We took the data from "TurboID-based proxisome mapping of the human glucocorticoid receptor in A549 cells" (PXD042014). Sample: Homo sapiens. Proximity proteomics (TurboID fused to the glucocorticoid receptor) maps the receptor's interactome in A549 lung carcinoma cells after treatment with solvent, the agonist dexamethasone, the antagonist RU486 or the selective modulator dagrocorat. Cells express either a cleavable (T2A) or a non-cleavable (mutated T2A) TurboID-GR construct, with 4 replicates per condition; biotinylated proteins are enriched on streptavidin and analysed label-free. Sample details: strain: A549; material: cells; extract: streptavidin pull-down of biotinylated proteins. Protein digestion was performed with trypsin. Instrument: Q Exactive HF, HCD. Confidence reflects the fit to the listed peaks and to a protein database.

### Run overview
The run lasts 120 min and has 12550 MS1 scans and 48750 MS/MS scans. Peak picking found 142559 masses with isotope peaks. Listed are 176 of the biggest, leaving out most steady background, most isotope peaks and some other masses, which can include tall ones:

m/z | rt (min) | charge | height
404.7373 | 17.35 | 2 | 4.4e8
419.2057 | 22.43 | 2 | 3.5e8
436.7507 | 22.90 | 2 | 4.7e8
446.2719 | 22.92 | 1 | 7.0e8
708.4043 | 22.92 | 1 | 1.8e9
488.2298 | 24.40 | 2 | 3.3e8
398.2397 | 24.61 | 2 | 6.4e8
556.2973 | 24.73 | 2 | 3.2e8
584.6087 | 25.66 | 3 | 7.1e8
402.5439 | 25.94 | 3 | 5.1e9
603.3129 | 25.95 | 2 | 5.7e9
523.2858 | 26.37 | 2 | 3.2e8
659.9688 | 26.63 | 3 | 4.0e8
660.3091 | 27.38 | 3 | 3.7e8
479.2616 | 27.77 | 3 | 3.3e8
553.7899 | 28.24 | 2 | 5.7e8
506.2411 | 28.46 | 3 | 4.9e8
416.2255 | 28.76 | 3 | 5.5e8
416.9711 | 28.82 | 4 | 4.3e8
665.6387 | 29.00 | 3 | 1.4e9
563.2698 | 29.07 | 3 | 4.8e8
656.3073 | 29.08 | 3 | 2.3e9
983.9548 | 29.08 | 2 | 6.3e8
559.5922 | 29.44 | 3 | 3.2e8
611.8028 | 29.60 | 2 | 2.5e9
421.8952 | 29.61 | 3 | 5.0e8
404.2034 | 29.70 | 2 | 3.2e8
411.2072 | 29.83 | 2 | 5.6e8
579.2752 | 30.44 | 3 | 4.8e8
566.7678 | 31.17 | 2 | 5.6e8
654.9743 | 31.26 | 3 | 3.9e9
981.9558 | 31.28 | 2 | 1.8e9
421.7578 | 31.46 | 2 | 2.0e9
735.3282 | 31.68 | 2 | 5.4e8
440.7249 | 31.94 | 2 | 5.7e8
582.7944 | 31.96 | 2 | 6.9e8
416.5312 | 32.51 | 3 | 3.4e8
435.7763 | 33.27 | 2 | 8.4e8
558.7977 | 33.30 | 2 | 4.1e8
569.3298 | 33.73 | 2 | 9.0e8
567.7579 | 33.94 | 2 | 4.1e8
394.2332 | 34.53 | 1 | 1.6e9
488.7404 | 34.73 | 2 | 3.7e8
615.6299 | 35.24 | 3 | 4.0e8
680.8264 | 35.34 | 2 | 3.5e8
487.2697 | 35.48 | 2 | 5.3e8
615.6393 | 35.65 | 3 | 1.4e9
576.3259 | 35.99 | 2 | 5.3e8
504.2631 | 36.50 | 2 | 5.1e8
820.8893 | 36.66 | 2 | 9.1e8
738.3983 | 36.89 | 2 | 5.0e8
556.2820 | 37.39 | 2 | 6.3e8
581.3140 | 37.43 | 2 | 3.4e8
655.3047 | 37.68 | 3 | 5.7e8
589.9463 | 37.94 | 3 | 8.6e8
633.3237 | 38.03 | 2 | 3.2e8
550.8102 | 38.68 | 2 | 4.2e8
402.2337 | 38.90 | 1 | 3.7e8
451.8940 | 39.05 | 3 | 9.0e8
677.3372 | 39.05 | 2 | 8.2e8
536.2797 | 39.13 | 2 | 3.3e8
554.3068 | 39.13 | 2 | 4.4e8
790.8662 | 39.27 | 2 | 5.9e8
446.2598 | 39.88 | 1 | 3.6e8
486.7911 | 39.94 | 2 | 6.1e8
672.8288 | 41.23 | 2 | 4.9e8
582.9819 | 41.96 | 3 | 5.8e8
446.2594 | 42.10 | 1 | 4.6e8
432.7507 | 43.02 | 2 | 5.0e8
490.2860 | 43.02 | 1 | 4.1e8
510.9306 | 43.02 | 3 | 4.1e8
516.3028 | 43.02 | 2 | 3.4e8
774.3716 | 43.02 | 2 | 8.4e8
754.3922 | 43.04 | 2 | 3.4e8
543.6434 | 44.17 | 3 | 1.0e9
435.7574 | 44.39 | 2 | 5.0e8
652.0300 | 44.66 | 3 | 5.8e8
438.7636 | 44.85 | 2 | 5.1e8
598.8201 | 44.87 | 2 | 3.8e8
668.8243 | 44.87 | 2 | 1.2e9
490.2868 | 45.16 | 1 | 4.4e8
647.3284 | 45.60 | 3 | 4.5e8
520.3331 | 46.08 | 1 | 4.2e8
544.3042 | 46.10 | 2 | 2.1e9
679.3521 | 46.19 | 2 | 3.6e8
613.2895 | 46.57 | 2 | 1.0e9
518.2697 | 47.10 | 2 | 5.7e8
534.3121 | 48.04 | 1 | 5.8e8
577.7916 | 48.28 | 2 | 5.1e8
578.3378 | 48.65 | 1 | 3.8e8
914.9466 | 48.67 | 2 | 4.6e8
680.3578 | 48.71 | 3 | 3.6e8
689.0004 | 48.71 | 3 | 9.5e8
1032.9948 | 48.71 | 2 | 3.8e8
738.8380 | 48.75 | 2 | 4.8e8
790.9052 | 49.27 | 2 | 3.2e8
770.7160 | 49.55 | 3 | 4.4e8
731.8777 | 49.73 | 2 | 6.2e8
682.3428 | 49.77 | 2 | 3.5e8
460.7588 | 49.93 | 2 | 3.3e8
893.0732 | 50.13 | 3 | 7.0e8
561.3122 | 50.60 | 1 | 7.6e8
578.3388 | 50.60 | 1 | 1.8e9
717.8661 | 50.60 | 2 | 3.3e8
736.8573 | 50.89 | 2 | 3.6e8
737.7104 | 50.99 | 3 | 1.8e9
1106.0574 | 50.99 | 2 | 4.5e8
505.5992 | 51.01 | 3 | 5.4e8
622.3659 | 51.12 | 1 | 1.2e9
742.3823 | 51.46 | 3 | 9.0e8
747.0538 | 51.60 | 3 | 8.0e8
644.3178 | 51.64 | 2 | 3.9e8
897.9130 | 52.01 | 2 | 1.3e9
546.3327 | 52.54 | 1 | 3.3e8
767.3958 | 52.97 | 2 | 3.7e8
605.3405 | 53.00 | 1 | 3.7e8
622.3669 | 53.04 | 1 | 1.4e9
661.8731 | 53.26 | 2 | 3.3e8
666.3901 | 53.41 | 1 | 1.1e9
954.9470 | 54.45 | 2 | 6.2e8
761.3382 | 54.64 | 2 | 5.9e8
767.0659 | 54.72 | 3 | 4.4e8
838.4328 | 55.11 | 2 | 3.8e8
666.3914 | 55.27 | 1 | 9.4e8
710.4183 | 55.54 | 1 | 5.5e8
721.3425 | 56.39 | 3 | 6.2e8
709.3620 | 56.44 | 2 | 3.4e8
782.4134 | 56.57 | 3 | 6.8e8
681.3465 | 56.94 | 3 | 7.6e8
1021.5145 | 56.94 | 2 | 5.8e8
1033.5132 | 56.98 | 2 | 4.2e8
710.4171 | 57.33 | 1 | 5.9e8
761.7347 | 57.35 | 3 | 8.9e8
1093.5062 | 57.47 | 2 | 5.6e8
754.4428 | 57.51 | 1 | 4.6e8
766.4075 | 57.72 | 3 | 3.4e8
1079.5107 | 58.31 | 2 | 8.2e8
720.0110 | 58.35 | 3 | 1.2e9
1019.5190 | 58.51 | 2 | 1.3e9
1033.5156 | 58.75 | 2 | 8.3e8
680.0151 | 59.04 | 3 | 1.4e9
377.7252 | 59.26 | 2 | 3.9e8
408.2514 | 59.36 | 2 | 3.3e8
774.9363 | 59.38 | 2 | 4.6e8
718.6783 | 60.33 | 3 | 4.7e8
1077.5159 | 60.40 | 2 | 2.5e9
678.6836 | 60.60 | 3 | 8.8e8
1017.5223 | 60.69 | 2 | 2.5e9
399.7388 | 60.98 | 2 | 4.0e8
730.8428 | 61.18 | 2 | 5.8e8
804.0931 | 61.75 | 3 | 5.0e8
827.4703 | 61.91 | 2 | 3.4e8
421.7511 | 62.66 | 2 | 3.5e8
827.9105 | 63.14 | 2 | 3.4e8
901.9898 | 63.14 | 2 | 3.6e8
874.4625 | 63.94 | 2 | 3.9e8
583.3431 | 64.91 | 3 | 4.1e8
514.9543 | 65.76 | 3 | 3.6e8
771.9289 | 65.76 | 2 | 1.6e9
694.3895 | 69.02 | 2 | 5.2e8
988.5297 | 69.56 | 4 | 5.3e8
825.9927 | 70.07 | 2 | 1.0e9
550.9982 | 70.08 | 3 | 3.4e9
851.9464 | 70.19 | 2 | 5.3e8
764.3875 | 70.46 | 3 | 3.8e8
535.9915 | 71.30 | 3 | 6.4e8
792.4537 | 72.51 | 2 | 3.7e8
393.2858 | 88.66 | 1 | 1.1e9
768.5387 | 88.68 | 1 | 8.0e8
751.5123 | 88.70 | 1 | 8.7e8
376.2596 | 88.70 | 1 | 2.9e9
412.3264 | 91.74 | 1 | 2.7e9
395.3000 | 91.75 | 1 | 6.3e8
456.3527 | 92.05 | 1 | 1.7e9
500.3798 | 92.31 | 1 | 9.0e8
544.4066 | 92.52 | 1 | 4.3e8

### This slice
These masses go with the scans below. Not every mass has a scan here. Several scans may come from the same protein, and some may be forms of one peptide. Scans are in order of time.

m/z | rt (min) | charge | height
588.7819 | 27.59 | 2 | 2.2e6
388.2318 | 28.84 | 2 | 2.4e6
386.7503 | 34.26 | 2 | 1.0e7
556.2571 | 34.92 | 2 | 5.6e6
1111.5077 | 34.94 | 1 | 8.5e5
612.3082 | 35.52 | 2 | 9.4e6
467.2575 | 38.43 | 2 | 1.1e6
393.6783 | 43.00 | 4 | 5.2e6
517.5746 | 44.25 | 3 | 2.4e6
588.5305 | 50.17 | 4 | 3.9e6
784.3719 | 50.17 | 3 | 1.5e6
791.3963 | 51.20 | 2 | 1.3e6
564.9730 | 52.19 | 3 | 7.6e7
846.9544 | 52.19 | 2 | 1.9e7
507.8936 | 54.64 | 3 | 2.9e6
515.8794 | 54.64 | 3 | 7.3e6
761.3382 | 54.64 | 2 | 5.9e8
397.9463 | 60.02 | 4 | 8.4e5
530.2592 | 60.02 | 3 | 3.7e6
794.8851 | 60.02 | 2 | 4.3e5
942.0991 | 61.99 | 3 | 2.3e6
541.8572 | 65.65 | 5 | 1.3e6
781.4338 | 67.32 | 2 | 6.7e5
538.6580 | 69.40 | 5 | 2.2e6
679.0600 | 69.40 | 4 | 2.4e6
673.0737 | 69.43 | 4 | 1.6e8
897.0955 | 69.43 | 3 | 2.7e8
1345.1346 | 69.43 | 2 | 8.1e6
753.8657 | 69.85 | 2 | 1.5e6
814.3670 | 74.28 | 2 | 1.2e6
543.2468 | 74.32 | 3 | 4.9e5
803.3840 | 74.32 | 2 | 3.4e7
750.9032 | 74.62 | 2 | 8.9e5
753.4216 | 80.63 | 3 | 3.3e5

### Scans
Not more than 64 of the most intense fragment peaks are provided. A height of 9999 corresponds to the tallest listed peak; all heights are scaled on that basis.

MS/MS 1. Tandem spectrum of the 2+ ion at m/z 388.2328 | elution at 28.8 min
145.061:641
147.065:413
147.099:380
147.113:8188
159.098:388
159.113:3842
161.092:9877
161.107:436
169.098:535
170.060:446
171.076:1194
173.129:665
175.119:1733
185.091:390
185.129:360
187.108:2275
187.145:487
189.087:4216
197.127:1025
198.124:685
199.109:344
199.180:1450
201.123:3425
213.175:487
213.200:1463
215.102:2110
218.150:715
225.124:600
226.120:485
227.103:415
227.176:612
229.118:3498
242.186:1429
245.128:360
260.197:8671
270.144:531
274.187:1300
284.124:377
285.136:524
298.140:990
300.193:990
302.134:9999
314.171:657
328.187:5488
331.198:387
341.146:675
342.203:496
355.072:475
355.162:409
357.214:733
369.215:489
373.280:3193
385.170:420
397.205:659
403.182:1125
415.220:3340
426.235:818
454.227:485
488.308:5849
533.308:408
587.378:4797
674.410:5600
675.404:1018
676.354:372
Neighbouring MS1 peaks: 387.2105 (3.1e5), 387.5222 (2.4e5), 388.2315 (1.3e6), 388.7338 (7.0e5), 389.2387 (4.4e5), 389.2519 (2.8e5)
Candidate sequences:
- TSVDIIK	near certain, 98%
Source protein: Malonate--CoA ligase ACSF3, mitochondrial (ACSF3, Q4G176) (or a close relative)
Assigned peaks: 147.113 -> y1 | 159.113 -> int. SV-CO | 161.092 -> a2 | 169.098 -> int. SV-H2O | 171.076 -> b2-H2O | 187.108 -> int. SV | 189.087 -> b2 | 199.180 -> int. II-CO | 201.123 -> int. DI-CO | 215.102 -> int. VD | 227.176 -> int. II | 229.118 -> int. DI | 242.186 -> y2-H2O | 260.197 -> y2 | 270.144 -> b3-H2O | 284.124 -> int. SVD-H2O | 302.134 -> int. SVD | 328.187 -> int. VDI | 342.203 -> int. DII | 373.280 -> y3 | 385.170 -> b4-H2O | 403.182 -> b4 | 415.220 -> int. SVDI | 488.308 -> y4 | 587.378 -> y5 | 674.410 -> y6

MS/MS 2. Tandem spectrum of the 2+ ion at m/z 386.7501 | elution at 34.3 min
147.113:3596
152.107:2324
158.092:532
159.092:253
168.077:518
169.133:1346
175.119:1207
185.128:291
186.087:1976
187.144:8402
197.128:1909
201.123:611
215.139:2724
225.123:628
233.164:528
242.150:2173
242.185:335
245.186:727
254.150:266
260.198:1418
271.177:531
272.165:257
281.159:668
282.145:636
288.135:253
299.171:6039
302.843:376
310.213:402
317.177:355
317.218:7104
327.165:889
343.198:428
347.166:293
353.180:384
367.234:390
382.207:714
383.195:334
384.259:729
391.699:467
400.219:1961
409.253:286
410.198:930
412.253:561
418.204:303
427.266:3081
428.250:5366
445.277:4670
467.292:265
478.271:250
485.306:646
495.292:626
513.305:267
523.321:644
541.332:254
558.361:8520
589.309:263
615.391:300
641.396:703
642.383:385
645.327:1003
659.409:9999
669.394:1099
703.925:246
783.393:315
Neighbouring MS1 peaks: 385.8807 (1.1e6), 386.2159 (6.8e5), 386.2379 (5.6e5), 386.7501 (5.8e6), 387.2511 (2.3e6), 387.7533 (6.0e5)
Candidate sequences:
- LTIQGLK	near certain, 98%
Source protein: Aconitate hydratase, mitochondrial (ACO2, Q99798) (or a close relative)
Assigned peaks: 147.113 -> y1 | 158.092 -> int. QG-CO | 186.087 -> int. QG | 187.144 -> a2 | 197.128 -> b2-H2O | 215.139 -> b2 | 242.150 -> int. IQ | 242.185 -> y2-H2O | 260.198 -> y2 | 299.171 -> int. IQG | 310.213 -> b3-H2O | 317.218 -> y3 | 343.198 -> int. TIQ | 400.219 -> int. TIQG | 412.253 -> int. IQGL | 427.266 -> y4-H2O | 428.250 -> y4-NH3 | 445.277 -> y4 | 485.306 -> a5 | 495.292 -> b5-H2O | 513.305 -> b5 | 541.332 -> y5-NH3 | 558.361 -> y5 | 641.396 -> y6-H2O | 642.383 -> y6-NH3 | 659.409 -> y6

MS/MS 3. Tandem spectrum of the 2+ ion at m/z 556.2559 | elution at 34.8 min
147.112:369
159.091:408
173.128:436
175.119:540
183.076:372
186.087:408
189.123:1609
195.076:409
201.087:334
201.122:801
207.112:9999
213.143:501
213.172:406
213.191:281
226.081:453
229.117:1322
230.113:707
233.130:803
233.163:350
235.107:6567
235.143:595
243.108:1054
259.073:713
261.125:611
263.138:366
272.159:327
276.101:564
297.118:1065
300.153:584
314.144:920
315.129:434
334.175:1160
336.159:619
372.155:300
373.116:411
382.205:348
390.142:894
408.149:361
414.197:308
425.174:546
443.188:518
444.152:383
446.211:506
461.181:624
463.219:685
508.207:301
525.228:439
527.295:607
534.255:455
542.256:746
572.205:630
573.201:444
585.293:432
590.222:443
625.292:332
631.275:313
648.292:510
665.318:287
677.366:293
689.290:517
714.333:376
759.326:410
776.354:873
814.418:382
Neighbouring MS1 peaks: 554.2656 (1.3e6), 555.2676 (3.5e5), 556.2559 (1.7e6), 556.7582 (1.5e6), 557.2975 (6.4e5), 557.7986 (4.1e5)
Candidate sequences:
- AYVEANQM[+15.9949]LG	near certain, 99%
Source protein: Pyruvate carboxylase, mitochondrial (PC, P11498)
Assigned peaks: 183.076 -> int. EA-H2O | 186.087 -> int. AN | 189.123 -> y2 | 201.087 -> int. EA | 201.122 -> int. VE-CO | 207.112 -> a2 | 229.117 -> int. VE | 233.130 -> int. M[+15.9949]L-CO | 235.107 -> b2 | 235.143 -> int. YV-CO | 243.108 -> int. NQ | 261.125 -> int. M[+15.9949]L | 263.138 -> int. YV | 272.159 -> y3-CH4SO | 276.101 -> int. QM[+15.9949] | 297.118 -> int. EAN-H2O | 300.153 -> int. VEA | 314.144 -> int. ANQ | 315.129 -> int. EAN | 334.175 -> b3 | 336.159 -> y3 | 390.142 -> int. NQM[+15.9949] | 414.197 -> int. VEAN | 443.188 -> int. EANQ | 461.181 -> int. ANQM[+15.9949] | 463.219 -> b4 | 534.255 -> b5 | 631.275 -> b6-NH3 | 648.292 -> b6 | 759.326 -> b7-NH3 | 776.354 -> b7

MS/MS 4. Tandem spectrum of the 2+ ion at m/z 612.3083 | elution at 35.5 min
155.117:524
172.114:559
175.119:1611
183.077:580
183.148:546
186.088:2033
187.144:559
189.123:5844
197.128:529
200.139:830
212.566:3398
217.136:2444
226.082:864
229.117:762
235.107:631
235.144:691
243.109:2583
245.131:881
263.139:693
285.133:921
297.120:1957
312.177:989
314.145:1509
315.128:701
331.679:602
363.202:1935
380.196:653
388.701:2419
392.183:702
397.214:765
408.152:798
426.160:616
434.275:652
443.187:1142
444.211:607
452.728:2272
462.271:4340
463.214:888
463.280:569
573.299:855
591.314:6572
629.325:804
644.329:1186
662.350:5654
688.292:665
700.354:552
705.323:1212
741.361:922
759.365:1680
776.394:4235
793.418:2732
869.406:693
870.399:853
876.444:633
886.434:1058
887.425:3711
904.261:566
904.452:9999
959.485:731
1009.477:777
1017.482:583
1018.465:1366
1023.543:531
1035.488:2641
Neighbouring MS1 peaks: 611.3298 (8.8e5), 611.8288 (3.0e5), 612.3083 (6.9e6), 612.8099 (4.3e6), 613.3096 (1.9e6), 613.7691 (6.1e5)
Candidate sequences:
- KAYVEANQMLG	near certain, 99%
Source protein: Pyruvate carboxylase, mitochondrial (PC, P11498)
Assigned peaks: 186.088 -> int. AN | 189.123 -> y2 | 200.139 -> b2 | 217.136 -> int. ML-CO | 229.117 -> int. VE | 235.107 -> int. AY | 235.144 -> int. YV-CO | 243.109 -> int. NQ | 245.131 -> int. ML | 263.139 -> int. YV | 297.120 -> int. EAN-H2O | 314.145 -> int. ANQ | 315.128 -> int. EAN | 331.679 -> b6 2+ | 363.202 -> b3 | 388.701 -> b7 2+ | 392.183 -> int. YVE | 434.275 -> a4 | 443.187 -> int. EANQ | 444.211 -> b8-NH3 2+ | 452.728 -> b8 2+ | 462.271 -> b4 | 573.299 -> b5-H2O | 591.314 -> b5 | 662.350 -> b6 | 759.365 -> b7-NH3 | 776.394 -> b7 | 886.434 -> b8-H2O | 887.425 -> b8-NH3 | 904.452 -> b8 | 1017.482 -> b9-H2O | 1018.465 -> b9-NH3 | 1035.488 -> b9

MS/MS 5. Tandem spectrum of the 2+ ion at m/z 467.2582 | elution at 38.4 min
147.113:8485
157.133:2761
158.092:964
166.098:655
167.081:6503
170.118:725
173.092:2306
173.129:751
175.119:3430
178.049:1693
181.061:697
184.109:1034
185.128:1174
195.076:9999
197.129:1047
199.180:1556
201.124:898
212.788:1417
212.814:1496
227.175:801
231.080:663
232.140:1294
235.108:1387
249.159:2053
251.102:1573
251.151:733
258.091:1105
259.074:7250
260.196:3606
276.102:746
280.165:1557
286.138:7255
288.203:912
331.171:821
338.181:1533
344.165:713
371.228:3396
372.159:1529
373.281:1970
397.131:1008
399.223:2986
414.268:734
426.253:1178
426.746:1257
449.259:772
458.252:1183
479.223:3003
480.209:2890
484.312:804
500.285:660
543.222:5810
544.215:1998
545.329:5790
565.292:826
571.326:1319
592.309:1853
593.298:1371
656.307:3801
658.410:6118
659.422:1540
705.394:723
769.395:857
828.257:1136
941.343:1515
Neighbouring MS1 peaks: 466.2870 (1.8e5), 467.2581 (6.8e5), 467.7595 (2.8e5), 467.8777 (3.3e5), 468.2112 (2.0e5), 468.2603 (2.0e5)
Candidate sequences:
- QM[+15.9949]LGDLIK	near certain, 99%
Source protein: Pyruvate carboxylase, mitochondrial (PC, P11498)
Assigned peaks: 147.113 -> y1 | 258.091 -> b2-H2O | 259.074 -> b2-NH3 | 260.196 -> y2 | 276.102 -> b2 | 286.138 -> int. LGD | 372.159 -> b3-NH3 | 373.281 -> y3 | 399.223 -> int. LGDL | 458.252 -> precursor-H2O 2+ | 543.222 -> b5-H2O | 545.329 -> y5 | 656.307 -> b6-H2O | 658.410 -> y6 | 769.395 -> b7-H2O

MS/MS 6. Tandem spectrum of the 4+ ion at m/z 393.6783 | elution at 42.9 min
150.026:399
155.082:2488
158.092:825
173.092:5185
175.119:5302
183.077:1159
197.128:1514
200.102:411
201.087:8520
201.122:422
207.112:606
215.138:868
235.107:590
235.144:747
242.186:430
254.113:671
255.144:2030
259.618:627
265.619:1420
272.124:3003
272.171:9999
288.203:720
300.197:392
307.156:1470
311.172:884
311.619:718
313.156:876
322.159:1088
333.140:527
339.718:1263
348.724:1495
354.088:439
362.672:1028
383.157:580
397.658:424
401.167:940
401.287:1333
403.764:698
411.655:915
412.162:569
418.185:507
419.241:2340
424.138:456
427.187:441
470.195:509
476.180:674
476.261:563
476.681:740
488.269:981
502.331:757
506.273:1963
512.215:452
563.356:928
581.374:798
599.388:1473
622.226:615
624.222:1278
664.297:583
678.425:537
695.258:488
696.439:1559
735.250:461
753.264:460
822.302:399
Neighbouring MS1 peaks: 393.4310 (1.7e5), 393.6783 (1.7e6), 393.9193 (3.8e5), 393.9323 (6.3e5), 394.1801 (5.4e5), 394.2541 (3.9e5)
Candidate sequences: unassigned

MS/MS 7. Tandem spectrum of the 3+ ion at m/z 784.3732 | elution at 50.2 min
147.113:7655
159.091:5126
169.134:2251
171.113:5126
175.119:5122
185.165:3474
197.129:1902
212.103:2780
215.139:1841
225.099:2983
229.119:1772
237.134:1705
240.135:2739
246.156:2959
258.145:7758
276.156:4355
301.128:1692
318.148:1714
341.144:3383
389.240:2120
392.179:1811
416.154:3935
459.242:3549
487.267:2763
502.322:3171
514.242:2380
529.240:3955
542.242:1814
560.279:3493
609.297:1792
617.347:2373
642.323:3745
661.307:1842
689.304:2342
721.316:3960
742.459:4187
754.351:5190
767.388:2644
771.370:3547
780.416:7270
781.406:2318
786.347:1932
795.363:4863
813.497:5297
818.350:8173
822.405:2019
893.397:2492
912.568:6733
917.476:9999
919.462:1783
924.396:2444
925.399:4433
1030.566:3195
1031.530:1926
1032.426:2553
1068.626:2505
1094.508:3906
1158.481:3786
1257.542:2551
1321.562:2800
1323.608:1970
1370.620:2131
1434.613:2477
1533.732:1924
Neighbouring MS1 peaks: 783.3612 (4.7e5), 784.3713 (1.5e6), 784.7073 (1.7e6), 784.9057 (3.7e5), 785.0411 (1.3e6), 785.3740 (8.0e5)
Candidate sequences:
- VAM[+15.9949]SHFEPNEYIHYDLLEK	near certain, 99%
Source protein: Aconitate hydratase, mitochondrial (ACO2, Q99798)
Assigned peaks: 147.113 -> y1 | 171.113 -> b2 | 212.103 -> int. PN | 225.099 -> int. SH | 229.119 -> int. DL | 258.145 -> y2-H2O | 276.156 -> y2 | 301.128 -> int. HY | 318.148 -> b3 | 341.144 -> int. EPN | 389.240 -> y3 | 392.179 -> int. YDL | 416.154 -> int. HYD | 459.242 -> y7 2+ | 502.322 -> y4 | 514.242 -> a5 | 529.240 -> int. IHYD | 542.242 -> b5 | 617.347 -> y5 | 689.304 -> b6 | 754.351 -> b7-CH4SO | 767.388 -> y12 2+ | 780.416 -> y6 | 786.347 -> b13 2+ | 818.350 -> b7 | 917.476 -> y7 | 925.399 -> b15 2+ | 1030.566 -> y8 | 1094.508 -> b18-NH3 2+ | 1158.481 -> b10 | 1321.562 -> b11 | 1434.613 -> b12 | 1533.732 -> y12

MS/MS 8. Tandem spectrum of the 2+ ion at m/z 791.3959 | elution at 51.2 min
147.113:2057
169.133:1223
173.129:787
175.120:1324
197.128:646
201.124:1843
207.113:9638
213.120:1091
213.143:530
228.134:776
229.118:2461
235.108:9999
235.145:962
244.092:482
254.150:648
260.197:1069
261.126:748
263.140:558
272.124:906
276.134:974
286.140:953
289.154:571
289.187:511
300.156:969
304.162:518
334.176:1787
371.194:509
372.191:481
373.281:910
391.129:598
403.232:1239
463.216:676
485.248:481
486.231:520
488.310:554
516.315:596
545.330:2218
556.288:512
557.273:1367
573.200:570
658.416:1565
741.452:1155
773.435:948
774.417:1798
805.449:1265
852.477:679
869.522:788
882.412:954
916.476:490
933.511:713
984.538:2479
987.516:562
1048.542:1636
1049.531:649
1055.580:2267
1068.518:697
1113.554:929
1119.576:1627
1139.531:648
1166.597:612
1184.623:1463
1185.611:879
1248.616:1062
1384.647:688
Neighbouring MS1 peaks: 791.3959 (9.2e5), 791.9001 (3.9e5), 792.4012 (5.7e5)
Relative to scan 3, the neutral mass is about 470.28 Da heavier. Shared peaks include that scan's b2, b3 and b4.
Candidate sequences:
- AYVEAN[+0.9840]QM[+15.9949]LGDLIK	near certain, 98%
Source protein: Pyruvate carboxylase, mitochondrial (PC, P11498)
Assigned peaks: 147.113 -> y1 | 201.124 -> int. VE-CO | 207.113 -> a2 | 229.118 -> int. VE | 235.108 -> b2 | 235.145 -> int. YV-CO | 244.092 -> int. N[+0.9840]Q | 260.197 -> y2 | 261.126 -> int. M[+15.9949]L | 263.140 -> int. YV | 286.140 -> int. LGD | 300.156 -> int. VEA | 334.176 -> b3 | 373.281 -> y3 | 391.129 -> int. N[+0.9840]QM[+15.9949] | 403.232 -> y7 2+ | 463.216 -> b4 | 488.310 -> y4 | 545.330 -> y5 | 658.416 -> y6 | 741.452 -> y7-CH4SO | 805.449 -> y7 | 916.476 -> y8-NH3 | 933.511 -> y8 | 984.538 -> y9-CH4SO | 1048.542 -> y9 | 1055.580 -> y10-CH4SO | 1119.576 -> y10 | 1184.623 -> y11-CH4SO | 1248.616 -> y11

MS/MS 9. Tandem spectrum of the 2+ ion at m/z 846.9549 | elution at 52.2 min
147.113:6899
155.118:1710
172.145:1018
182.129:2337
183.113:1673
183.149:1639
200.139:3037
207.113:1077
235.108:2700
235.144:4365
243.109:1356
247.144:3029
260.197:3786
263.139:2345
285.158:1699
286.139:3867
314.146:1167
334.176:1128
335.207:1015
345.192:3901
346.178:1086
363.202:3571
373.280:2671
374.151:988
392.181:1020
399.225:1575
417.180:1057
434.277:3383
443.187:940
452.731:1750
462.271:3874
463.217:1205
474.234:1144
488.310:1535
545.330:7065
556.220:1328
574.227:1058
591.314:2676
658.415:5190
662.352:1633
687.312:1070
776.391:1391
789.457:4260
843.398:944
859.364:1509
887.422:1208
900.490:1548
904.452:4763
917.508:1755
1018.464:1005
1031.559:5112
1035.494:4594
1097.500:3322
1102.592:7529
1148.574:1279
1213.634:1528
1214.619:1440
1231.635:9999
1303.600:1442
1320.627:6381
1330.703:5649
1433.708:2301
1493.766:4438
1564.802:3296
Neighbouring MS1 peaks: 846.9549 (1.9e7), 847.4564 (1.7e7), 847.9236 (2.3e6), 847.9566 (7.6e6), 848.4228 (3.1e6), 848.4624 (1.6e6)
Compared with scan 4, this peptide measures about 469.29 Da heavier. Recurring here: that scan's b3, b4, b5, b6, b7, b8, b8 2+ and b9. Shifted by that mass: that scan's y2 to 658.415 (y6 here).
Candidate sequences:
- KAYVEANQMLGDLIK	near certain, 99%
Source protein: Pyruvate carboxylase, mitochondrial (PC, P11498)
Assigned peaks: 147.113 -> y1 | 172.145 -> a2 | 182.129 -> b2-H2O | 183.113 -> b2-NH3 | 200.139 -> b2 | 207.113 -> int. AY-CO | 235.108 -> int. AY | 235.144 -> int. YV-CO | 243.109 -> int. NQ | 260.197 -> y2 | 263.139 -> int. YV | 286.139 -> int. LGD | 314.146 -> int. ANQ | 334.176 -> int. AYV | 335.207 -> a3 | 345.192 -> b3-H2O | 346.178 -> b3-NH3 | 363.202 -> b3 | 373.280 -> y3 | 374.151 -> int. NQM | 392.181 -> int. YVE | 399.225 -> int. LGDL | 417.180 -> int. MLGD | 434.277 -> a4 | 443.187 -> int. EANQ | 452.731 -> b8 2+ | 462.271 -> b4 | 463.217 -> int. AYVE | 488.310 -> y4 | 545.330 -> y5 | 591.314 -> b5 | 658.415 -> y6 | 662.352 -> b6 | 776.391 -> b7 | 789.457 -> y7 | 887.422 -> b8-NH3 | 900.490 -> y8-NH3 | 904.452 -> b8 | 917.508 -> y8 | 1018.464 -> b9-NH3 | 1031.559 -> y9 | 1035.494 -> b9 | 1102.592 -> y10 | 1148.574 -> b10 | 1213.634 -> y11-H2O | 1214.619 -> y11-NH3 | 1231.635 -> y11 | 1303.600 -> b12-NH3 | 1320.627 -> b12 | 1330.703 -> y12 | 1433.708 -> b13 | 1493.766 -> y13 | 1564.802 -> y14

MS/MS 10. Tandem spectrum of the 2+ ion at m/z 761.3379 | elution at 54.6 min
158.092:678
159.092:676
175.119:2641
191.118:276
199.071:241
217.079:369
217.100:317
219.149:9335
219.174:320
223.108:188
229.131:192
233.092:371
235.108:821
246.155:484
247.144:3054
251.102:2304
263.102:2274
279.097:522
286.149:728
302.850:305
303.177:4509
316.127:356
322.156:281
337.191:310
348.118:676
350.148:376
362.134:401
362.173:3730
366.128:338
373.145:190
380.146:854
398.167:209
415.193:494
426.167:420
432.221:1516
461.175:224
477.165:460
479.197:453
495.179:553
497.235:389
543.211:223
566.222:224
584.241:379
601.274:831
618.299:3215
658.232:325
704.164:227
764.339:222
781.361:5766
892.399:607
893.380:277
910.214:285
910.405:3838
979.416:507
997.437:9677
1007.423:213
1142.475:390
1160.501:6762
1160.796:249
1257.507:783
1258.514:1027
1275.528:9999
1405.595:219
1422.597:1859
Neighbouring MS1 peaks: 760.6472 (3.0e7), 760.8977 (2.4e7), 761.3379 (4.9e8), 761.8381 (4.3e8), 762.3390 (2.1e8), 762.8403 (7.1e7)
Candidate sequences:
- VFDYSEYWEGAR	near certain, 99%
Source protein: Pyruvate carboxylase, mitochondrial (PC, P11498)
Assigned peaks: 158.092 -> y1-NH3 | 159.092 -> imm. W | 175.119 -> y1 | 219.149 -> a2 | 223.108 -> int. YS-CO | 229.131 -> b2-H2O | 233.092 -> int. YS-H2O | 235.108 -> int. FD-CO | 246.155 -> y2 | 247.144 -> b2 | 251.102 -> int. YS | 263.102 -> int. FD | 279.097 -> int. DY | 286.149 -> y3-NH3 | 303.177 -> y3 | 316.127 -> int. WE | 322.156 -> int. YW-CO | 348.118 -> int. DYS-H2O | 350.148 -> int. YW | 362.134 -> int. YSE-H2O | 362.173 -> b3 | 366.128 -> int. DYS | 380.146 -> int. YSE | 415.193 -> y4-NH3 | 426.167 -> int. FDY | 432.221 -> y4 | 543.211 -> int. YSEY | 566.222 -> int. SEYW | 601.274 -> y5-NH3 | 618.299 -> y5 | 764.339 -> y6-NH3 | 781.361 -> y6 | 892.399 -> y7-H2O | 893.380 -> y7-NH3 | 910.405 -> y7 | 997.437 -> y8 | 1160.501 -> y9 | 1257.507 -> y10-H2O | 1258.514 -> b10-H2O | 1275.528 -> y10 | 1422.597 -> y11

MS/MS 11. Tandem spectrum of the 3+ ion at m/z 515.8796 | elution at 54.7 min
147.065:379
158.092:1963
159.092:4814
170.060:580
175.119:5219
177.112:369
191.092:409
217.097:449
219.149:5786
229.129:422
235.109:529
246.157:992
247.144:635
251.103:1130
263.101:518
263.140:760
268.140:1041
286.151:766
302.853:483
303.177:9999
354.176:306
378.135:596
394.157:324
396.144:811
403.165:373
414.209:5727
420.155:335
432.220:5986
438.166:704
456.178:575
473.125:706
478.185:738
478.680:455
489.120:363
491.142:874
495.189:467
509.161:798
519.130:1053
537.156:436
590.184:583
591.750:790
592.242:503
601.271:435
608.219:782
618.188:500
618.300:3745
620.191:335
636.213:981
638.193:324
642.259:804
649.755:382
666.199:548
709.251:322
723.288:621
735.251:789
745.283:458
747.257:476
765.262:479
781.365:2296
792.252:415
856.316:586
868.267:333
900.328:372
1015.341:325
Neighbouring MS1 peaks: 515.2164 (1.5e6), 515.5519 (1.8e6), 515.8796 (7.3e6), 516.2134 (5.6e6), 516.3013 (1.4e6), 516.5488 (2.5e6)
Candidate sequences: no peptide assigned

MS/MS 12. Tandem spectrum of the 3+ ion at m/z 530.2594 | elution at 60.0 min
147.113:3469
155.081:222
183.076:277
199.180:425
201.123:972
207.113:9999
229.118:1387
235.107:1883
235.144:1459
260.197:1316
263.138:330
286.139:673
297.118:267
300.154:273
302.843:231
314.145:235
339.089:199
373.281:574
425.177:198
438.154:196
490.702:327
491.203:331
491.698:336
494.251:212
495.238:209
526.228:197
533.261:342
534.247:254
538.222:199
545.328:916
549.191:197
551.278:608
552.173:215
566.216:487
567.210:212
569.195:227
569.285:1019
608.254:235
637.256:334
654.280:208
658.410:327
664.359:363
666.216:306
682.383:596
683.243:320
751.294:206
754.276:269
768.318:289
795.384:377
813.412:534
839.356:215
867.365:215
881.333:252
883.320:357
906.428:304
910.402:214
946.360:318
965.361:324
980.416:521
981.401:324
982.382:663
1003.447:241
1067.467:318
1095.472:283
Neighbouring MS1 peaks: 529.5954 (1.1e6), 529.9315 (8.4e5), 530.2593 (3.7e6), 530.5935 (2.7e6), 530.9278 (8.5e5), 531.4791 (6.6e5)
Against scan 9, this peptide measures about 104.14 Da lighter. Shared peaks include scan 9's y1, y2 and y3.
Candidate sequences:
- AYVEANQMLGDLIK with an aluminium ion in place of three protons (+23.958 Da); the site is not settled	very likely, 90%
Source protein: Pyruvate carboxylase, mitochondrial (PC, P11498)
Assigned peaks: 147.113 -> y1 | 201.123 -> int. VE-CO | 207.113 -> a2 | 229.118 -> int. VE | 235.107 -> b2 | 235.144 -> int. YV-CO | 260.197 -> y2 | 263.138 -> int. YV | 300.154 -> int. VEA | 314.145 -> int. ANQ | 373.281 -> y3 | 494.251 -> y4-H2O | 495.238 -> y4-NH3 | 551.278 -> y5-H2O | 569.285 -> y5 | 664.359 -> y6-H2O | 813.412 -> y7 | 1003.447 -> b9-NH3

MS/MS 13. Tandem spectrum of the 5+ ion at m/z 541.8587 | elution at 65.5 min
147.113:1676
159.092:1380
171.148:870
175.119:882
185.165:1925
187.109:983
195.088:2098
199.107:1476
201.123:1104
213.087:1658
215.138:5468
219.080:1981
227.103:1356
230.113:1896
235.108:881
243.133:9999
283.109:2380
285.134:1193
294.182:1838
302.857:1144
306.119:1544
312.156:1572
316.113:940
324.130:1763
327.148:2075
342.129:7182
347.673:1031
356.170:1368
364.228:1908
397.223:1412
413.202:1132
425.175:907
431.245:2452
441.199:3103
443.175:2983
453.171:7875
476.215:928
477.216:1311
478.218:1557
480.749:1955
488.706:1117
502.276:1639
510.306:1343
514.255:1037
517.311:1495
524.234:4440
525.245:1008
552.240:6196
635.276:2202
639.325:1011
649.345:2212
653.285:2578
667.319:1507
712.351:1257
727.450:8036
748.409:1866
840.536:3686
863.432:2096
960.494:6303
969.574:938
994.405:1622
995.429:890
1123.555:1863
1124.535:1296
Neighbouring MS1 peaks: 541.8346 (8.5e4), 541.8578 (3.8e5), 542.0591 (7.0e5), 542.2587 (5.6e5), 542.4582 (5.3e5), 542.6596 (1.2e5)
Candidate sequences:
- HGEEVTPEDVLSAAM[+15.9949]YPDVFAHFK	near certain, 99%
Source protein: Pyruvate carboxylase, mitochondrial (PC, P11498)
Assigned peaks: 147.113 -> y1 | 195.088 -> b2 | 199.107 -> int. TP | 201.123 -> int. VT | 213.087 -> int. PD | 219.080 -> int. AM[+15.9949] | 227.103 -> int. PE | 230.113 -> int. SAA | 285.134 -> int. HF | 294.182 -> y2 | 306.119 -> b3-H2O | 312.156 -> int. PDV | 316.113 -> int. GEE | 324.130 -> b3 | 327.148 -> b6 2+ | 342.129 -> int. PED | 356.170 -> int. FAH | 425.175 -> a4 | 431.245 -> y3 | 441.199 -> int. PEDV | 443.175 -> int. TPED | 453.171 -> b4 | 480.749 -> y8 2+ | 488.706 -> b9-H2O 2+ | 502.276 -> y4 | 552.240 -> b5 | 635.276 -> b6-H2O | 649.345 -> y5 | 653.285 -> b6 | 667.319 -> int. PDVFAH | 748.409 -> y6 | 863.432 -> y7 | 960.494 -> y8 | 994.405 -> b9 | 1123.555 -> y9

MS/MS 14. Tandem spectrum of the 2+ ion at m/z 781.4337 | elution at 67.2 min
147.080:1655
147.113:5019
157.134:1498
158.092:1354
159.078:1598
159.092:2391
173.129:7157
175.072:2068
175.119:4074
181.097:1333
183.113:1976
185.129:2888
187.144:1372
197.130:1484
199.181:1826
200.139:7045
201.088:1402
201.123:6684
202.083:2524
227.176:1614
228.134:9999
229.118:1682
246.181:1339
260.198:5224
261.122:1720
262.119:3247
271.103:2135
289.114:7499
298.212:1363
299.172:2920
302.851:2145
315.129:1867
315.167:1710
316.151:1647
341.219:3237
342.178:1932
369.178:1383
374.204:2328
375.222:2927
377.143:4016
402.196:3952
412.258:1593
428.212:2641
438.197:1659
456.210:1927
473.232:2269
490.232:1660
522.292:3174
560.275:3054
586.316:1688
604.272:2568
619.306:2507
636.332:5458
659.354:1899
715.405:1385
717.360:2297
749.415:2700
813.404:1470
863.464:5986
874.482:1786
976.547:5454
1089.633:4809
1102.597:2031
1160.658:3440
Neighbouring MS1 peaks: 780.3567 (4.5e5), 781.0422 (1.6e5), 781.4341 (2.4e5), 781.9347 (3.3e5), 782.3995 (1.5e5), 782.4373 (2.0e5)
Candidate sequences:
- SSNLALLNINFDIK	near certain, 99%
Source protein: 52 kDa repressor of the inhibitor of the protein kinase (THAP12, O43422)
Assigned peaks: 147.113 -> y1 | 175.072 -> b2 | 260.198 -> y2 | 261.122 -> a3 | 271.103 -> b3-H2O | 289.114 -> b3 | 298.212 -> int. LAL | 299.172 -> int. NLA | 315.167 -> int. SNL | 341.219 -> int. LLN | 342.178 -> int. NIN | 374.204 -> a4 | 375.222 -> y3 | 377.143 -> int. NFD | 402.196 -> b4 | 412.258 -> int. NLAL | 456.210 -> b5-NH3 | 473.232 -> b5 | 490.232 -> int. INFD | 522.292 -> y4 | 586.316 -> b6 | 619.306 -> y5-NH3 | 636.332 -> y5 | 749.415 -> y6 | 863.464 -> y7 | 976.547 -> y8 | 1089.633 -> y9 | 1160.658 -> y10

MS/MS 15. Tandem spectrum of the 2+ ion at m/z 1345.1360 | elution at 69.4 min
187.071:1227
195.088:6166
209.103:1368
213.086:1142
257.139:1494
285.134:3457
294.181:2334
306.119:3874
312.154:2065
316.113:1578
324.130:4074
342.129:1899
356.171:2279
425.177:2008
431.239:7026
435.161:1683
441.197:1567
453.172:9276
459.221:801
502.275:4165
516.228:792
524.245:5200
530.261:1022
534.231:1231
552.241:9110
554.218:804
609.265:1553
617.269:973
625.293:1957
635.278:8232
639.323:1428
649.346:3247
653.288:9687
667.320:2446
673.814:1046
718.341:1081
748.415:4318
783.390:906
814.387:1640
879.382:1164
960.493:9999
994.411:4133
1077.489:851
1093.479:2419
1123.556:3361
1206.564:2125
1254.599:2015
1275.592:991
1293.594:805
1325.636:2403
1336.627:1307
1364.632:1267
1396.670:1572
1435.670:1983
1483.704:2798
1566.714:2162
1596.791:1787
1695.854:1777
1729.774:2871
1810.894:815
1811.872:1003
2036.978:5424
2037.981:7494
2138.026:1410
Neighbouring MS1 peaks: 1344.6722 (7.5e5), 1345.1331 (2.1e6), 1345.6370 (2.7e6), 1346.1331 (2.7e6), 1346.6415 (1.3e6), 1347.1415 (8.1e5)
Relative to scan 13, the neutral mass is about 16.00 Da lighter. Recurring here: scan 13's b9, y2, y3, y4, y5, y6, y8 and y9.
Candidate sequences:
- HGEEVTPEDVLSAAMYPDVFAHFK	near certain, 99%
Source protein: Pyruvate carboxylase, mitochondrial (PC, P11498)
Assigned peaks: 187.071 -> int. GE | 195.088 -> b2 | 209.103 -> int. AH | 213.086 -> int. PD | 257.139 -> int. HF-CO | 285.134 -> int. HF | 294.181 -> y2 | 306.119 -> b3-H2O | 312.154 -> int. PDV | 316.113 -> int. GEE | 324.130 -> b3 | 342.129 -> int. PED | 356.171 -> int. FAH | 425.177 -> a4 | 431.239 -> y3 | 435.161 -> b4-H2O | 441.197 -> int. PEDV | 453.172 -> b4 | 459.221 -> int. PDVF | 502.275 -> y4 | 524.245 -> a5 | 530.261 -> int. PDVFA | 534.231 -> b5-H2O | 552.241 -> b5 | 625.293 -> a6 | 635.278 -> b6-H2O | 649.346 -> y5 | 653.288 -> b6 | 667.320 -> int. PDVFAH | 673.814 -> b13-H2O 2+ | 718.341 -> b14 2+ | 748.415 -> y6 | 879.382 -> b8 | 960.493 -> y8 | 994.411 -> b9 | 1093.479 -> b10 | 1123.556 -> y9 | 1206.564 -> b11 | 1254.599 -> y10 | 1275.592 -> b12-H2O | 1293.594 -> b12 | 1325.636 -> y11 | 1336.627 -> precursor-NH3 2+ | 1364.632 -> b13 | 1396.670 -> y12 | 1435.670 -> b14 | 1483.704 -> y13 | 1566.714 -> b15 | 1596.791 -> y14 | 1695.854 -> y15 | 1729.774 -> b16 | 1810.894 -> y16 | 2036.978 -> y18 | 2037.981 -> y18 isotope | 2138.026 -> y19

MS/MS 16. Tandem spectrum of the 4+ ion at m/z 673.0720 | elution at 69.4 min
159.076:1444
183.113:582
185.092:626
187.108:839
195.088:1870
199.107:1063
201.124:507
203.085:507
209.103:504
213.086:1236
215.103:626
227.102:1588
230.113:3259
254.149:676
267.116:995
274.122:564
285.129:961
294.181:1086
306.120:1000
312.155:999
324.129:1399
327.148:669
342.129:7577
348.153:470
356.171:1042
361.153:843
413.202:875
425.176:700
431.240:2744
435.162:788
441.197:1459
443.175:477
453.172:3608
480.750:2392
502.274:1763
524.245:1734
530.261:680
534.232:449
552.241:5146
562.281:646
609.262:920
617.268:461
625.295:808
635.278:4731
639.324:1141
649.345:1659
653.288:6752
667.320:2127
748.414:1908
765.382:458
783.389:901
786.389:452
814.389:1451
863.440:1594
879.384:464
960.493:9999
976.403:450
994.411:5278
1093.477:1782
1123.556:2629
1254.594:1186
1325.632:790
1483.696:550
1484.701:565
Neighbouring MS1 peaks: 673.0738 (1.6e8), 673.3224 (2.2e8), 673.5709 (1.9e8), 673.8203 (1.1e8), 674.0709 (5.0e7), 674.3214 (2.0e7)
Same neutral mass as scan 15, in a different charge state and at about the same time. Shared peaks include scan 15's y4, y5, y6, y8, y9, y10, y11 and y13.
Candidate sequences:
- HGEEVTPEDVLSAAMYPDVFAHFK	near certain, 99%
Source protein: Pyruvate carboxylase, mitochondrial (PC, P11498)
Assigned peaks: 159.076 -> int. SA | 183.113 -> int. VT-H2O | 185.092 -> int. PD-CO | 187.108 -> int. DV-CO | 195.088 -> b2 | 199.107 -> int. TP | 201.124 -> int. VT | 203.085 -> int. AM | 209.103 -> int. AH | 213.086 -> int. PD | 215.103 -> int. DV | 227.102 -> int. PE | 230.113 -> int. SAA | 274.122 -> int. AAM | 294.181 -> y2 | 306.120 -> b3-H2O | 312.155 -> int. PDV | 324.129 -> b3 | 327.148 -> b6 2+ | 342.129 -> int. PED | 356.171 -> int. FAH | 361.153 -> int. SAAM | 425.176 -> a4 | 431.240 -> y3 | 435.162 -> b4-H2O | 441.197 -> int. PEDV | 443.175 -> int. TPED | 453.172 -> b4 | 480.750 -> y8 2+ | 502.274 -> y4 | 524.245 -> a5 | 530.261 -> int. PDVFA | 534.232 -> b5-H2O | 552.241 -> b5 | 562.281 -> y9 2+ | 625.295 -> a6 | 635.278 -> b6-H2O | 649.345 -> y5 | 653.288 -> b6 | 667.320 -> int. PDVFAH | 748.414 -> y6 | 863.440 -> y7 | 879.384 -> b8 | 960.493 -> y8 | 976.403 -> b9-H2O | 994.411 -> b9 | 1093.477 -> b10 | 1123.556 -> y9 | 1254.594 -> y10 | 1325.632 -> y11 | 1483.696 -> y13 | 1484.701 -> y13 isotope

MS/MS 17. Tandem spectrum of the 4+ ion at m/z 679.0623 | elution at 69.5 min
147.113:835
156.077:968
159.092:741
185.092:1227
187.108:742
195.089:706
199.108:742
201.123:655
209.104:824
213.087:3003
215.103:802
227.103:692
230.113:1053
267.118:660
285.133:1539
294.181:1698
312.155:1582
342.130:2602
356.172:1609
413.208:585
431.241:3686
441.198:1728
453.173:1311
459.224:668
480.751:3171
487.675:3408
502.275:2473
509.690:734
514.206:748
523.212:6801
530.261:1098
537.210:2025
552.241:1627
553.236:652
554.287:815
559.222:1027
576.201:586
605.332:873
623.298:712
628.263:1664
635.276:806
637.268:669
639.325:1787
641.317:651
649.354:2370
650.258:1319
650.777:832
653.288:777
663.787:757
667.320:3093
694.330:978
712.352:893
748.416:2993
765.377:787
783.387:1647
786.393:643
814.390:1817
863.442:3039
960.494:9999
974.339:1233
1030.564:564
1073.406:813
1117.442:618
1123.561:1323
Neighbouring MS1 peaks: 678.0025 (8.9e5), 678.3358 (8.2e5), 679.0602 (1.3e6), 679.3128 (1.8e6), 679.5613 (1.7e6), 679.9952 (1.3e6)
Compared with scan 16, the neutral mass is about 23.96 Da heavier. Shared peaks include scan 16's y2, y3, y4, y6, y7, y8, y8 2+ and y9. Moved by the same mass: that scan's b10 to 1117.442.
Candidate sequences:
- HGEEVTPEDVLSAAMYPDVFAHFK plus an aluminium ion in place of three protons (+23.958 Da), site not determined	very likely, 90%
Source protein: Pyruvate carboxylase, mitochondrial (PC, P11498)
Assigned peaks: 147.113 -> y1 | 195.089 -> b2 | 230.113 -> int. SAA | 294.181 -> y2 | 312.155 -> int. PDV | 356.172 -> int. FAH | 431.241 -> y3 | 453.173 -> b4 | 459.224 -> int. PDVF | 480.751 -> y8 2+ | 502.275 -> y4 | 509.690 -> b9 2+ | 530.261 -> int. PDVFA | 552.241 -> b5 | 559.222 -> b10 2+ | 635.276 -> b6-H2O | 653.288 -> b6 | 667.320 -> int. PDVFAH | 748.416 -> y6 | 863.442 -> y7 | 960.494 -> y8 | 1117.442 -> b10 | 1123.561 -> y9

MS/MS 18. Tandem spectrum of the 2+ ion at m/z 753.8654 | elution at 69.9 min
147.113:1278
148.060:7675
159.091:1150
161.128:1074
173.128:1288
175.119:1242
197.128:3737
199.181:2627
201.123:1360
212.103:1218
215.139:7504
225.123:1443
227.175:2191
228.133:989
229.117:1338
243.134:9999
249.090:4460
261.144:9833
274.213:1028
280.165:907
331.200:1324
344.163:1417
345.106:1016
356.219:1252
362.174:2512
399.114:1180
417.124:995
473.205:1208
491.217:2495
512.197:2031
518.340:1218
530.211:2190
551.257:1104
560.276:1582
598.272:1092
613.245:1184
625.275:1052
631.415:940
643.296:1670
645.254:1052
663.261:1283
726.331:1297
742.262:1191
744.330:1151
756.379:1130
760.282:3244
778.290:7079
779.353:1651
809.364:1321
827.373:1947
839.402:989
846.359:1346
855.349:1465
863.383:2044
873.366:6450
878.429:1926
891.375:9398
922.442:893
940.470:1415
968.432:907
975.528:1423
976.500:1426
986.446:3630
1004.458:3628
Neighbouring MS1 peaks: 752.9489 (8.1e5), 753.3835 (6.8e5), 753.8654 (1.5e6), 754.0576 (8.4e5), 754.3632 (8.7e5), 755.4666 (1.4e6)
Candidate sequences:
- M[+15.9949]TLEGDDLILEIE	near certain, 99%
Source protein: Pyruvate carboxylase, mitochondrial (PC, P11498)
Assigned peaks: 148.060 -> y1 | 197.128 -> int. TL-H2O | 199.181 -> int. LI-CO | 201.123 -> int. DL-CO | 215.139 -> int. TL | 227.175 -> int. LI | 229.117 -> int. DL | 243.134 -> y2-H2O | 249.090 -> b2 | 261.144 -> y2 | 344.163 -> b3-H2O | 356.219 -> int. ILE | 362.174 -> b3 | 417.124 -> int. EGDD | 473.205 -> b4-H2O | 491.217 -> b4 | 645.254 -> b6-H2O | 663.261 -> b6 | 760.282 -> b7-H2O | 778.290 -> b7 | 827.373 -> b8-CH4SO | 863.383 -> a8 | 873.366 -> b8-H2O | 891.375 -> b8 | 986.446 -> b9-H2O | 1004.458 -> b9

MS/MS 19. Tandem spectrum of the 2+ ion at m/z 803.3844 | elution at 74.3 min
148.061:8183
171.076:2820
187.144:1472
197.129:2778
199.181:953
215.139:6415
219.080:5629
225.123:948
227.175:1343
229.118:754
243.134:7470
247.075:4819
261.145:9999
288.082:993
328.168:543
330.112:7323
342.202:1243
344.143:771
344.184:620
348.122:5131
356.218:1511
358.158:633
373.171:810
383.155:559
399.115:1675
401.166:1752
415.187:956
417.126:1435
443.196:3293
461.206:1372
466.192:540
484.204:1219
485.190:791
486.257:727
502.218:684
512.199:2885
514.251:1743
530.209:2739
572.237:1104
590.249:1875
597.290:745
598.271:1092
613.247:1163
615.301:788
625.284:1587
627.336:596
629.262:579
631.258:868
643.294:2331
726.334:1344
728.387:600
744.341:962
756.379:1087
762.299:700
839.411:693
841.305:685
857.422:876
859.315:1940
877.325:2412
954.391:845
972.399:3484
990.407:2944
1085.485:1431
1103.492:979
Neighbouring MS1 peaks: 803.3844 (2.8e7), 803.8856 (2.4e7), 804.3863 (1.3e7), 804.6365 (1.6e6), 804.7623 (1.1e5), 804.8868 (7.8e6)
Relative to scan 18, the neutral mass is about 99.04 Da heavier. The peaks in common include that scan's y1 and y2. Moved by the same mass: that scan's b2 to 348.122 (b3 here), b3 to 461.206 (b4 here), b4 to 590.249 (b5 here), b6 to 762.299 (b7 here), b7 to 877.325 (b8 here).
Candidate sequences:
- DMTLEGDDLILEIE	near certain, 99%
Source protein: Pyruvate carboxylase, mitochondrial (PC, P11498)
Assigned peaks: 148.061 -> y1 | 187.144 -> int. TL-CO | 197.129 -> int. TL-H2O | 199.181 -> int. LI-CO | 215.139 -> int. TL | 219.080 -> a2 | 227.175 -> int. LI | 229.118 -> int. DL | 243.134 -> y2-H2O | 247.075 -> b2 | 261.145 -> y2 | 288.082 -> int. GDD | 330.112 -> b3-H2O | 342.202 -> int. DLI | 344.143 -> int. DDL | 344.184 -> int. TLE | 348.122 -> b3 | 356.218 -> int. ILE | 401.166 -> int. GDDL | 417.126 -> int. EGDD | 443.196 -> b4-H2O | 461.206 -> b4 | 572.237 -> b5-H2O | 590.249 -> b5 | 629.262 -> b6-H2O | 762.299 -> b7 | 859.315 -> b8-H2O | 877.325 -> b8 | 972.399 -> b9-H2O | 990.407 -> b9 | 1085.485 -> b10-H2O | 1103.492 -> b10

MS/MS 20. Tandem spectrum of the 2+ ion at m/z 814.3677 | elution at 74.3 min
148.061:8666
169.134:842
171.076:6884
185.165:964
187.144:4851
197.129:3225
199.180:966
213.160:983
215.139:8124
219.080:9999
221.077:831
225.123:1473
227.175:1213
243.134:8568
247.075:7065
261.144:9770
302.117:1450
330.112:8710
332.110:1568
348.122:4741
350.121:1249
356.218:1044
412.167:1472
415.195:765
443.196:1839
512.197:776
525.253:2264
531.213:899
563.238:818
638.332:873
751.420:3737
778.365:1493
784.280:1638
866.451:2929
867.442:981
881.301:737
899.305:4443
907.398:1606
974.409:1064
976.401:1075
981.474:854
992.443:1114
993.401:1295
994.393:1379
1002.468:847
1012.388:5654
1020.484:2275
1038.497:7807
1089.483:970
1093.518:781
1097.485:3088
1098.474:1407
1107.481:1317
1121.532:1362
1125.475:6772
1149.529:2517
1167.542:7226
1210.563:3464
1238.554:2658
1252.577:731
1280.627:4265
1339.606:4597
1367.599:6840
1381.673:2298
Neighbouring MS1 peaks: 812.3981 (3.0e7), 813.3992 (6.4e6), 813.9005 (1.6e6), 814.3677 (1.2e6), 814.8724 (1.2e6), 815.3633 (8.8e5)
Against scan 19, the neutral mass is about 21.97 Da heavier. Recurring here: that scan's b2, b3, y1 and y2.
Candidate sequences:
- DMTLEGDDLILEIE, carrying a sodium ion in place of a proton (+21.982 Da) at an undetermined site	very likely, 90%
Source protein: Pyruvate carboxylase, mitochondrial (PC, P11498)
Assigned peaks: 148.061 -> y1 | 187.144 -> int. TL-CO | 197.129 -> int. TL-H2O | 199.180 -> int. LI-CO | 215.139 -> int. TL | 219.080 -> a2 | 227.175 -> int. LI | 243.134 -> y2-H2O | 247.075 -> b2 | 261.144 -> y2 | 330.112 -> b3-H2O | 348.122 -> b3 | 412.167 -> y3 | 443.196 -> b4-H2O | 525.253 -> y4 | 638.332 -> y5 | 751.420 -> y6 | 866.451 -> y7 | 981.474 -> y8 | 1020.484 -> y9-H2O | 1038.497 -> y9 | 1149.529 -> y10-H2O | 1167.542 -> y10 | 1280.627 -> y11 | 1339.606 -> a12 | 1367.599 -> b12 | 1381.673 -> y12

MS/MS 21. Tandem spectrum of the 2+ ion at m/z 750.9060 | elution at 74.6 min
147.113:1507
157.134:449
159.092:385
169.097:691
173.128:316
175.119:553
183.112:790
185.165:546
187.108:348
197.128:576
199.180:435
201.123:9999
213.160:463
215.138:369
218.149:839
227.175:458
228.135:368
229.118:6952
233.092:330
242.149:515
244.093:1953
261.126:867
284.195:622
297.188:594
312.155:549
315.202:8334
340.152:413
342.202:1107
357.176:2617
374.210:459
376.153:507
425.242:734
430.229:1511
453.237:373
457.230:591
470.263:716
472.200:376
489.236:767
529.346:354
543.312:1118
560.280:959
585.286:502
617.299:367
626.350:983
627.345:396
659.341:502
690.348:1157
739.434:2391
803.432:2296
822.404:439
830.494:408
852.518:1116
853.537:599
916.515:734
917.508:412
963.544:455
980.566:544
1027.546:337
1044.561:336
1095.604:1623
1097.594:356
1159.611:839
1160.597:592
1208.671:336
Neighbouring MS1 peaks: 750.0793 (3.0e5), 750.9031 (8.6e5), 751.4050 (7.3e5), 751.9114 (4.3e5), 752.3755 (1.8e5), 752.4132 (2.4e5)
Candidate sequences:
- DLLDQILM[+15.9949]LDPAK	near certain, 99%
Source protein: Serine/threonine-protein kinase PRP4 homolog (PRP4K, Q13523)
Assigned peaks: 147.113 -> y1 | 169.097 -> int. PA | 199.180 -> int. LL-CO | 201.123 -> a2 | 218.149 -> y2 | 227.175 -> int. LL | 229.118 -> b2 | 242.149 -> int. QI | 244.093 -> int. DQ | 261.126 -> int. LM[+15.9949] | 315.202 -> y3 | 342.202 -> b3 | 357.176 -> int. LDQ | 374.210 -> int. ILM[+15.9949] | 376.153 -> int. M[+15.9949]LD | 430.229 -> y4 | 457.230 -> b4 | 470.263 -> int. LLDQ | 489.236 -> int. LM[+15.9949]LD | 543.312 -> y5 | 585.286 -> b5 | 626.350 -> y6-CH4SO | 690.348 -> y6 | 739.434 -> y7-CH4SO | 803.432 -> y7 | 852.518 -> y8-CH4SO | 916.515 -> y8 | 1027.546 -> y9-NH3 | 1095.604 -> y10-CH4SO | 1159.611 -> y10

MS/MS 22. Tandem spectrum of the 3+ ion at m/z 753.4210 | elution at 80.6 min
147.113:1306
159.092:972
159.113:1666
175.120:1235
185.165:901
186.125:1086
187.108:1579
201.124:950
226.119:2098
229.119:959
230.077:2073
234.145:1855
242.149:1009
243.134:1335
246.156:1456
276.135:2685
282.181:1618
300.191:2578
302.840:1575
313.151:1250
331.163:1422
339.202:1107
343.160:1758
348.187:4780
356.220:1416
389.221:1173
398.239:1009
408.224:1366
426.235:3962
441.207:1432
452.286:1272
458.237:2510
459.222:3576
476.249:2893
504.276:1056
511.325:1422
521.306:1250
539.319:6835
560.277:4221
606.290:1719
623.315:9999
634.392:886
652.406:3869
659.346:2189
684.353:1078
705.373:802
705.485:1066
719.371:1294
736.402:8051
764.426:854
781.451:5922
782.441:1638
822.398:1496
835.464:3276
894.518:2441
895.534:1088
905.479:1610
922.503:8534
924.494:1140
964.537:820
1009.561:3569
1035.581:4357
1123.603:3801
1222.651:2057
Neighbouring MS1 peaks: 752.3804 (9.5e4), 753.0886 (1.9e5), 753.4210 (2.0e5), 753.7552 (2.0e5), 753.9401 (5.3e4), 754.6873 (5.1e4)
Candidate sequences:
- SPQLLLELDNVISVLFQNSK picked at isotope +1	near certain, 99%
Source protein: 52 kDa repressor of the inhibitor of the protein kinase (THAP12, O43422)
Assigned peaks: 147.113 -> y1 | 159.113 -> int. SV-CO | 187.108 -> int. SV | 201.124 -> int. IS | 226.119 -> int. PQ | 229.119 -> int. LD | 230.077 -> int. DN | 234.145 -> y2 | 242.149 -> int. QL | 243.134 -> int. LE | 276.135 -> int. FQ | 282.181 -> int. VIS-H2O | 300.191 -> int. VIS | 313.151 -> b3 | 331.163 -> y3-NH3 | 339.202 -> int. PQL | 343.160 -> int. LDN | 348.187 -> y3 | 356.220 -> int. LLE | 389.221 -> int. LFQ | 398.239 -> a4 | 408.224 -> b4-H2O | 426.235 -> b4 | 452.286 -> int. PQLL | 458.237 -> y4-H2O | 459.222 -> y4-NH3 | 476.249 -> y4 | 511.325 -> a5 | 521.306 -> b5-H2O | 539.319 -> b5 | 606.290 -> y5-NH3 | 623.315 -> y5 | 634.392 -> b6-H2O | 652.406 -> b6 | 719.371 -> y6-NH3 | 736.402 -> y6 | 764.426 -> b7-NH3 | 781.451 -> b7 | 835.464 -> y7 | 894.518 -> b8 | 905.479 -> y8-NH3 | 922.503 -> y8 | 964.537 -> y17-NH3 2+ | 1009.561 -> b9 | 1035.581 -> y9 | 1123.603 -> b10 | 1222.651 -> b11

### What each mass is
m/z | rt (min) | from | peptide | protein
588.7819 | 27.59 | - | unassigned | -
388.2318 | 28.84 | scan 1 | TSVDIIK | ACSF3 (or a close relative)
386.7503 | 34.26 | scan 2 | LTIQGLK | ACO2 (or a close relative)
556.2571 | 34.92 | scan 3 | AYVEANQM[+15.9949]LG | PC
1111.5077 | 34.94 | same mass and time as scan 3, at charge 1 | AYVEANQM[+15.9949]LG | PC
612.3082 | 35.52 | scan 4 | KAYVEANQMLG | PC
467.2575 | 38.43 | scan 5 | QM[+15.9949]LGDLIK | PC
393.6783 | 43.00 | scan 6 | unassigned | -
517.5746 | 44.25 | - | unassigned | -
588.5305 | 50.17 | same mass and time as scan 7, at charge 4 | VAM[+15.9949]SHFEPNEYIHYDLLEK | ACO2
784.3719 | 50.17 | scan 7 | VAM[+15.9949]SHFEPNEYIHYDLLEK | ACO2
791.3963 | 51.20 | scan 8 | AYVEAN[+0.9840]QM[+15.9949]LGDLIK | PC
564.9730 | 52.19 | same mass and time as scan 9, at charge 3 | KAYVEANQMLGDLIK | PC
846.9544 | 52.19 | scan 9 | KAYVEANQMLGDLIK | PC
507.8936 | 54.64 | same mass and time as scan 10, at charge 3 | VFDYSEYWEGAR | PC
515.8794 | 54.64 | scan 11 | unassigned | -
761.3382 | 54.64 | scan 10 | VFDYSEYWEGAR | PC
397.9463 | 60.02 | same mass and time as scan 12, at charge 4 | AYVEANQMLGDLIK, carrying an aluminium ion in place of three protons (+23.958 Da) at an undetermined site | PC
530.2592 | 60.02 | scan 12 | AYVEANQMLGDLIK plus an aluminium ion in place of three protons (+23.958 Da), site not determined | PC
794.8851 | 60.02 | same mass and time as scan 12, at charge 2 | AYVEANQMLGDLIK plus an aluminium ion in place of three protons (+23.958 Da), site not determined | PC
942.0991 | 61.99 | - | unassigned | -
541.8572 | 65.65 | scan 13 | HGEEVTPEDVLSAAM[+15.9949]YPDVFAHFK | PC
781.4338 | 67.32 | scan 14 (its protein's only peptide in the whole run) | SSNLALLNINFDIK | THAP12 (rests on one peptide)
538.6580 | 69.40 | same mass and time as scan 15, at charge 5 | HGEEVTPEDVLSAAMYPDVFAHFK | PC
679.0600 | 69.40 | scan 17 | HGEEVTPEDVLSAAMYPDVFAHFK with an aluminium ion in place of three protons (+23.958 Da); the site is not settled | PC
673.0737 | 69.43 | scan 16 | HGEEVTPEDVLSAAMYPDVFAHFK | PC
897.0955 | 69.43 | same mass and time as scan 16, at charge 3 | HGEEVTPEDVLSAAMYPDVFAHFK | PC
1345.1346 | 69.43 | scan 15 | HGEEVTPEDVLSAAMYPDVFAHFK | PC
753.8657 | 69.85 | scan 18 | M[+15.9949]TLEGDDLILEIE | PC
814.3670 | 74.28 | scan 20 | DMTLEGDDLILEIE with a sodium ion in place of a proton (+21.982 Da); the site is not settled | PC
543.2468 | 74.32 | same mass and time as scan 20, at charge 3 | DMTLEGDDLILEIE, carrying a sodium ion in place of a proton (+21.982 Da) at an undetermined site | PC
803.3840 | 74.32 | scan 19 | DMTLEGDDLILEIE | PC
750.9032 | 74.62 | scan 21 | DLLDQILM[+15.9949]LDPAK | PRP4K
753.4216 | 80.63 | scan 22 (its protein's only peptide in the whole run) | SPQLLLELDNVISVLFQNSK picked at isotope +1 | THAP12 (rests on one peptide)

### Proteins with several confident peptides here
- Scans 2 and 7: 2 peptides of Aconitate hydratase, mitochondrial (ACO2, Q99798). These scans cover residues 32-50 and 724-730 of its 780 residues. 1 of the peptides could also come from a close relative.
- Scans 3, 4, 5, 8, 9, 10, 12, 13, 15, 16, 17, 18, 19 and 20: 9 peptides of Pyruvate carboxylase, mitochondrial (PC, P11498). These scans cover residues 831-842, 892-906, 998-1021 and 1165-1178 of its 1178 residues.
- Scans 14 and 22: 2 peptides of 52 kDa repressor of the inhibitor of the protein kinase (THAP12, O43422). These scans cover residues 394-413 and 717-730 of its 761 residues.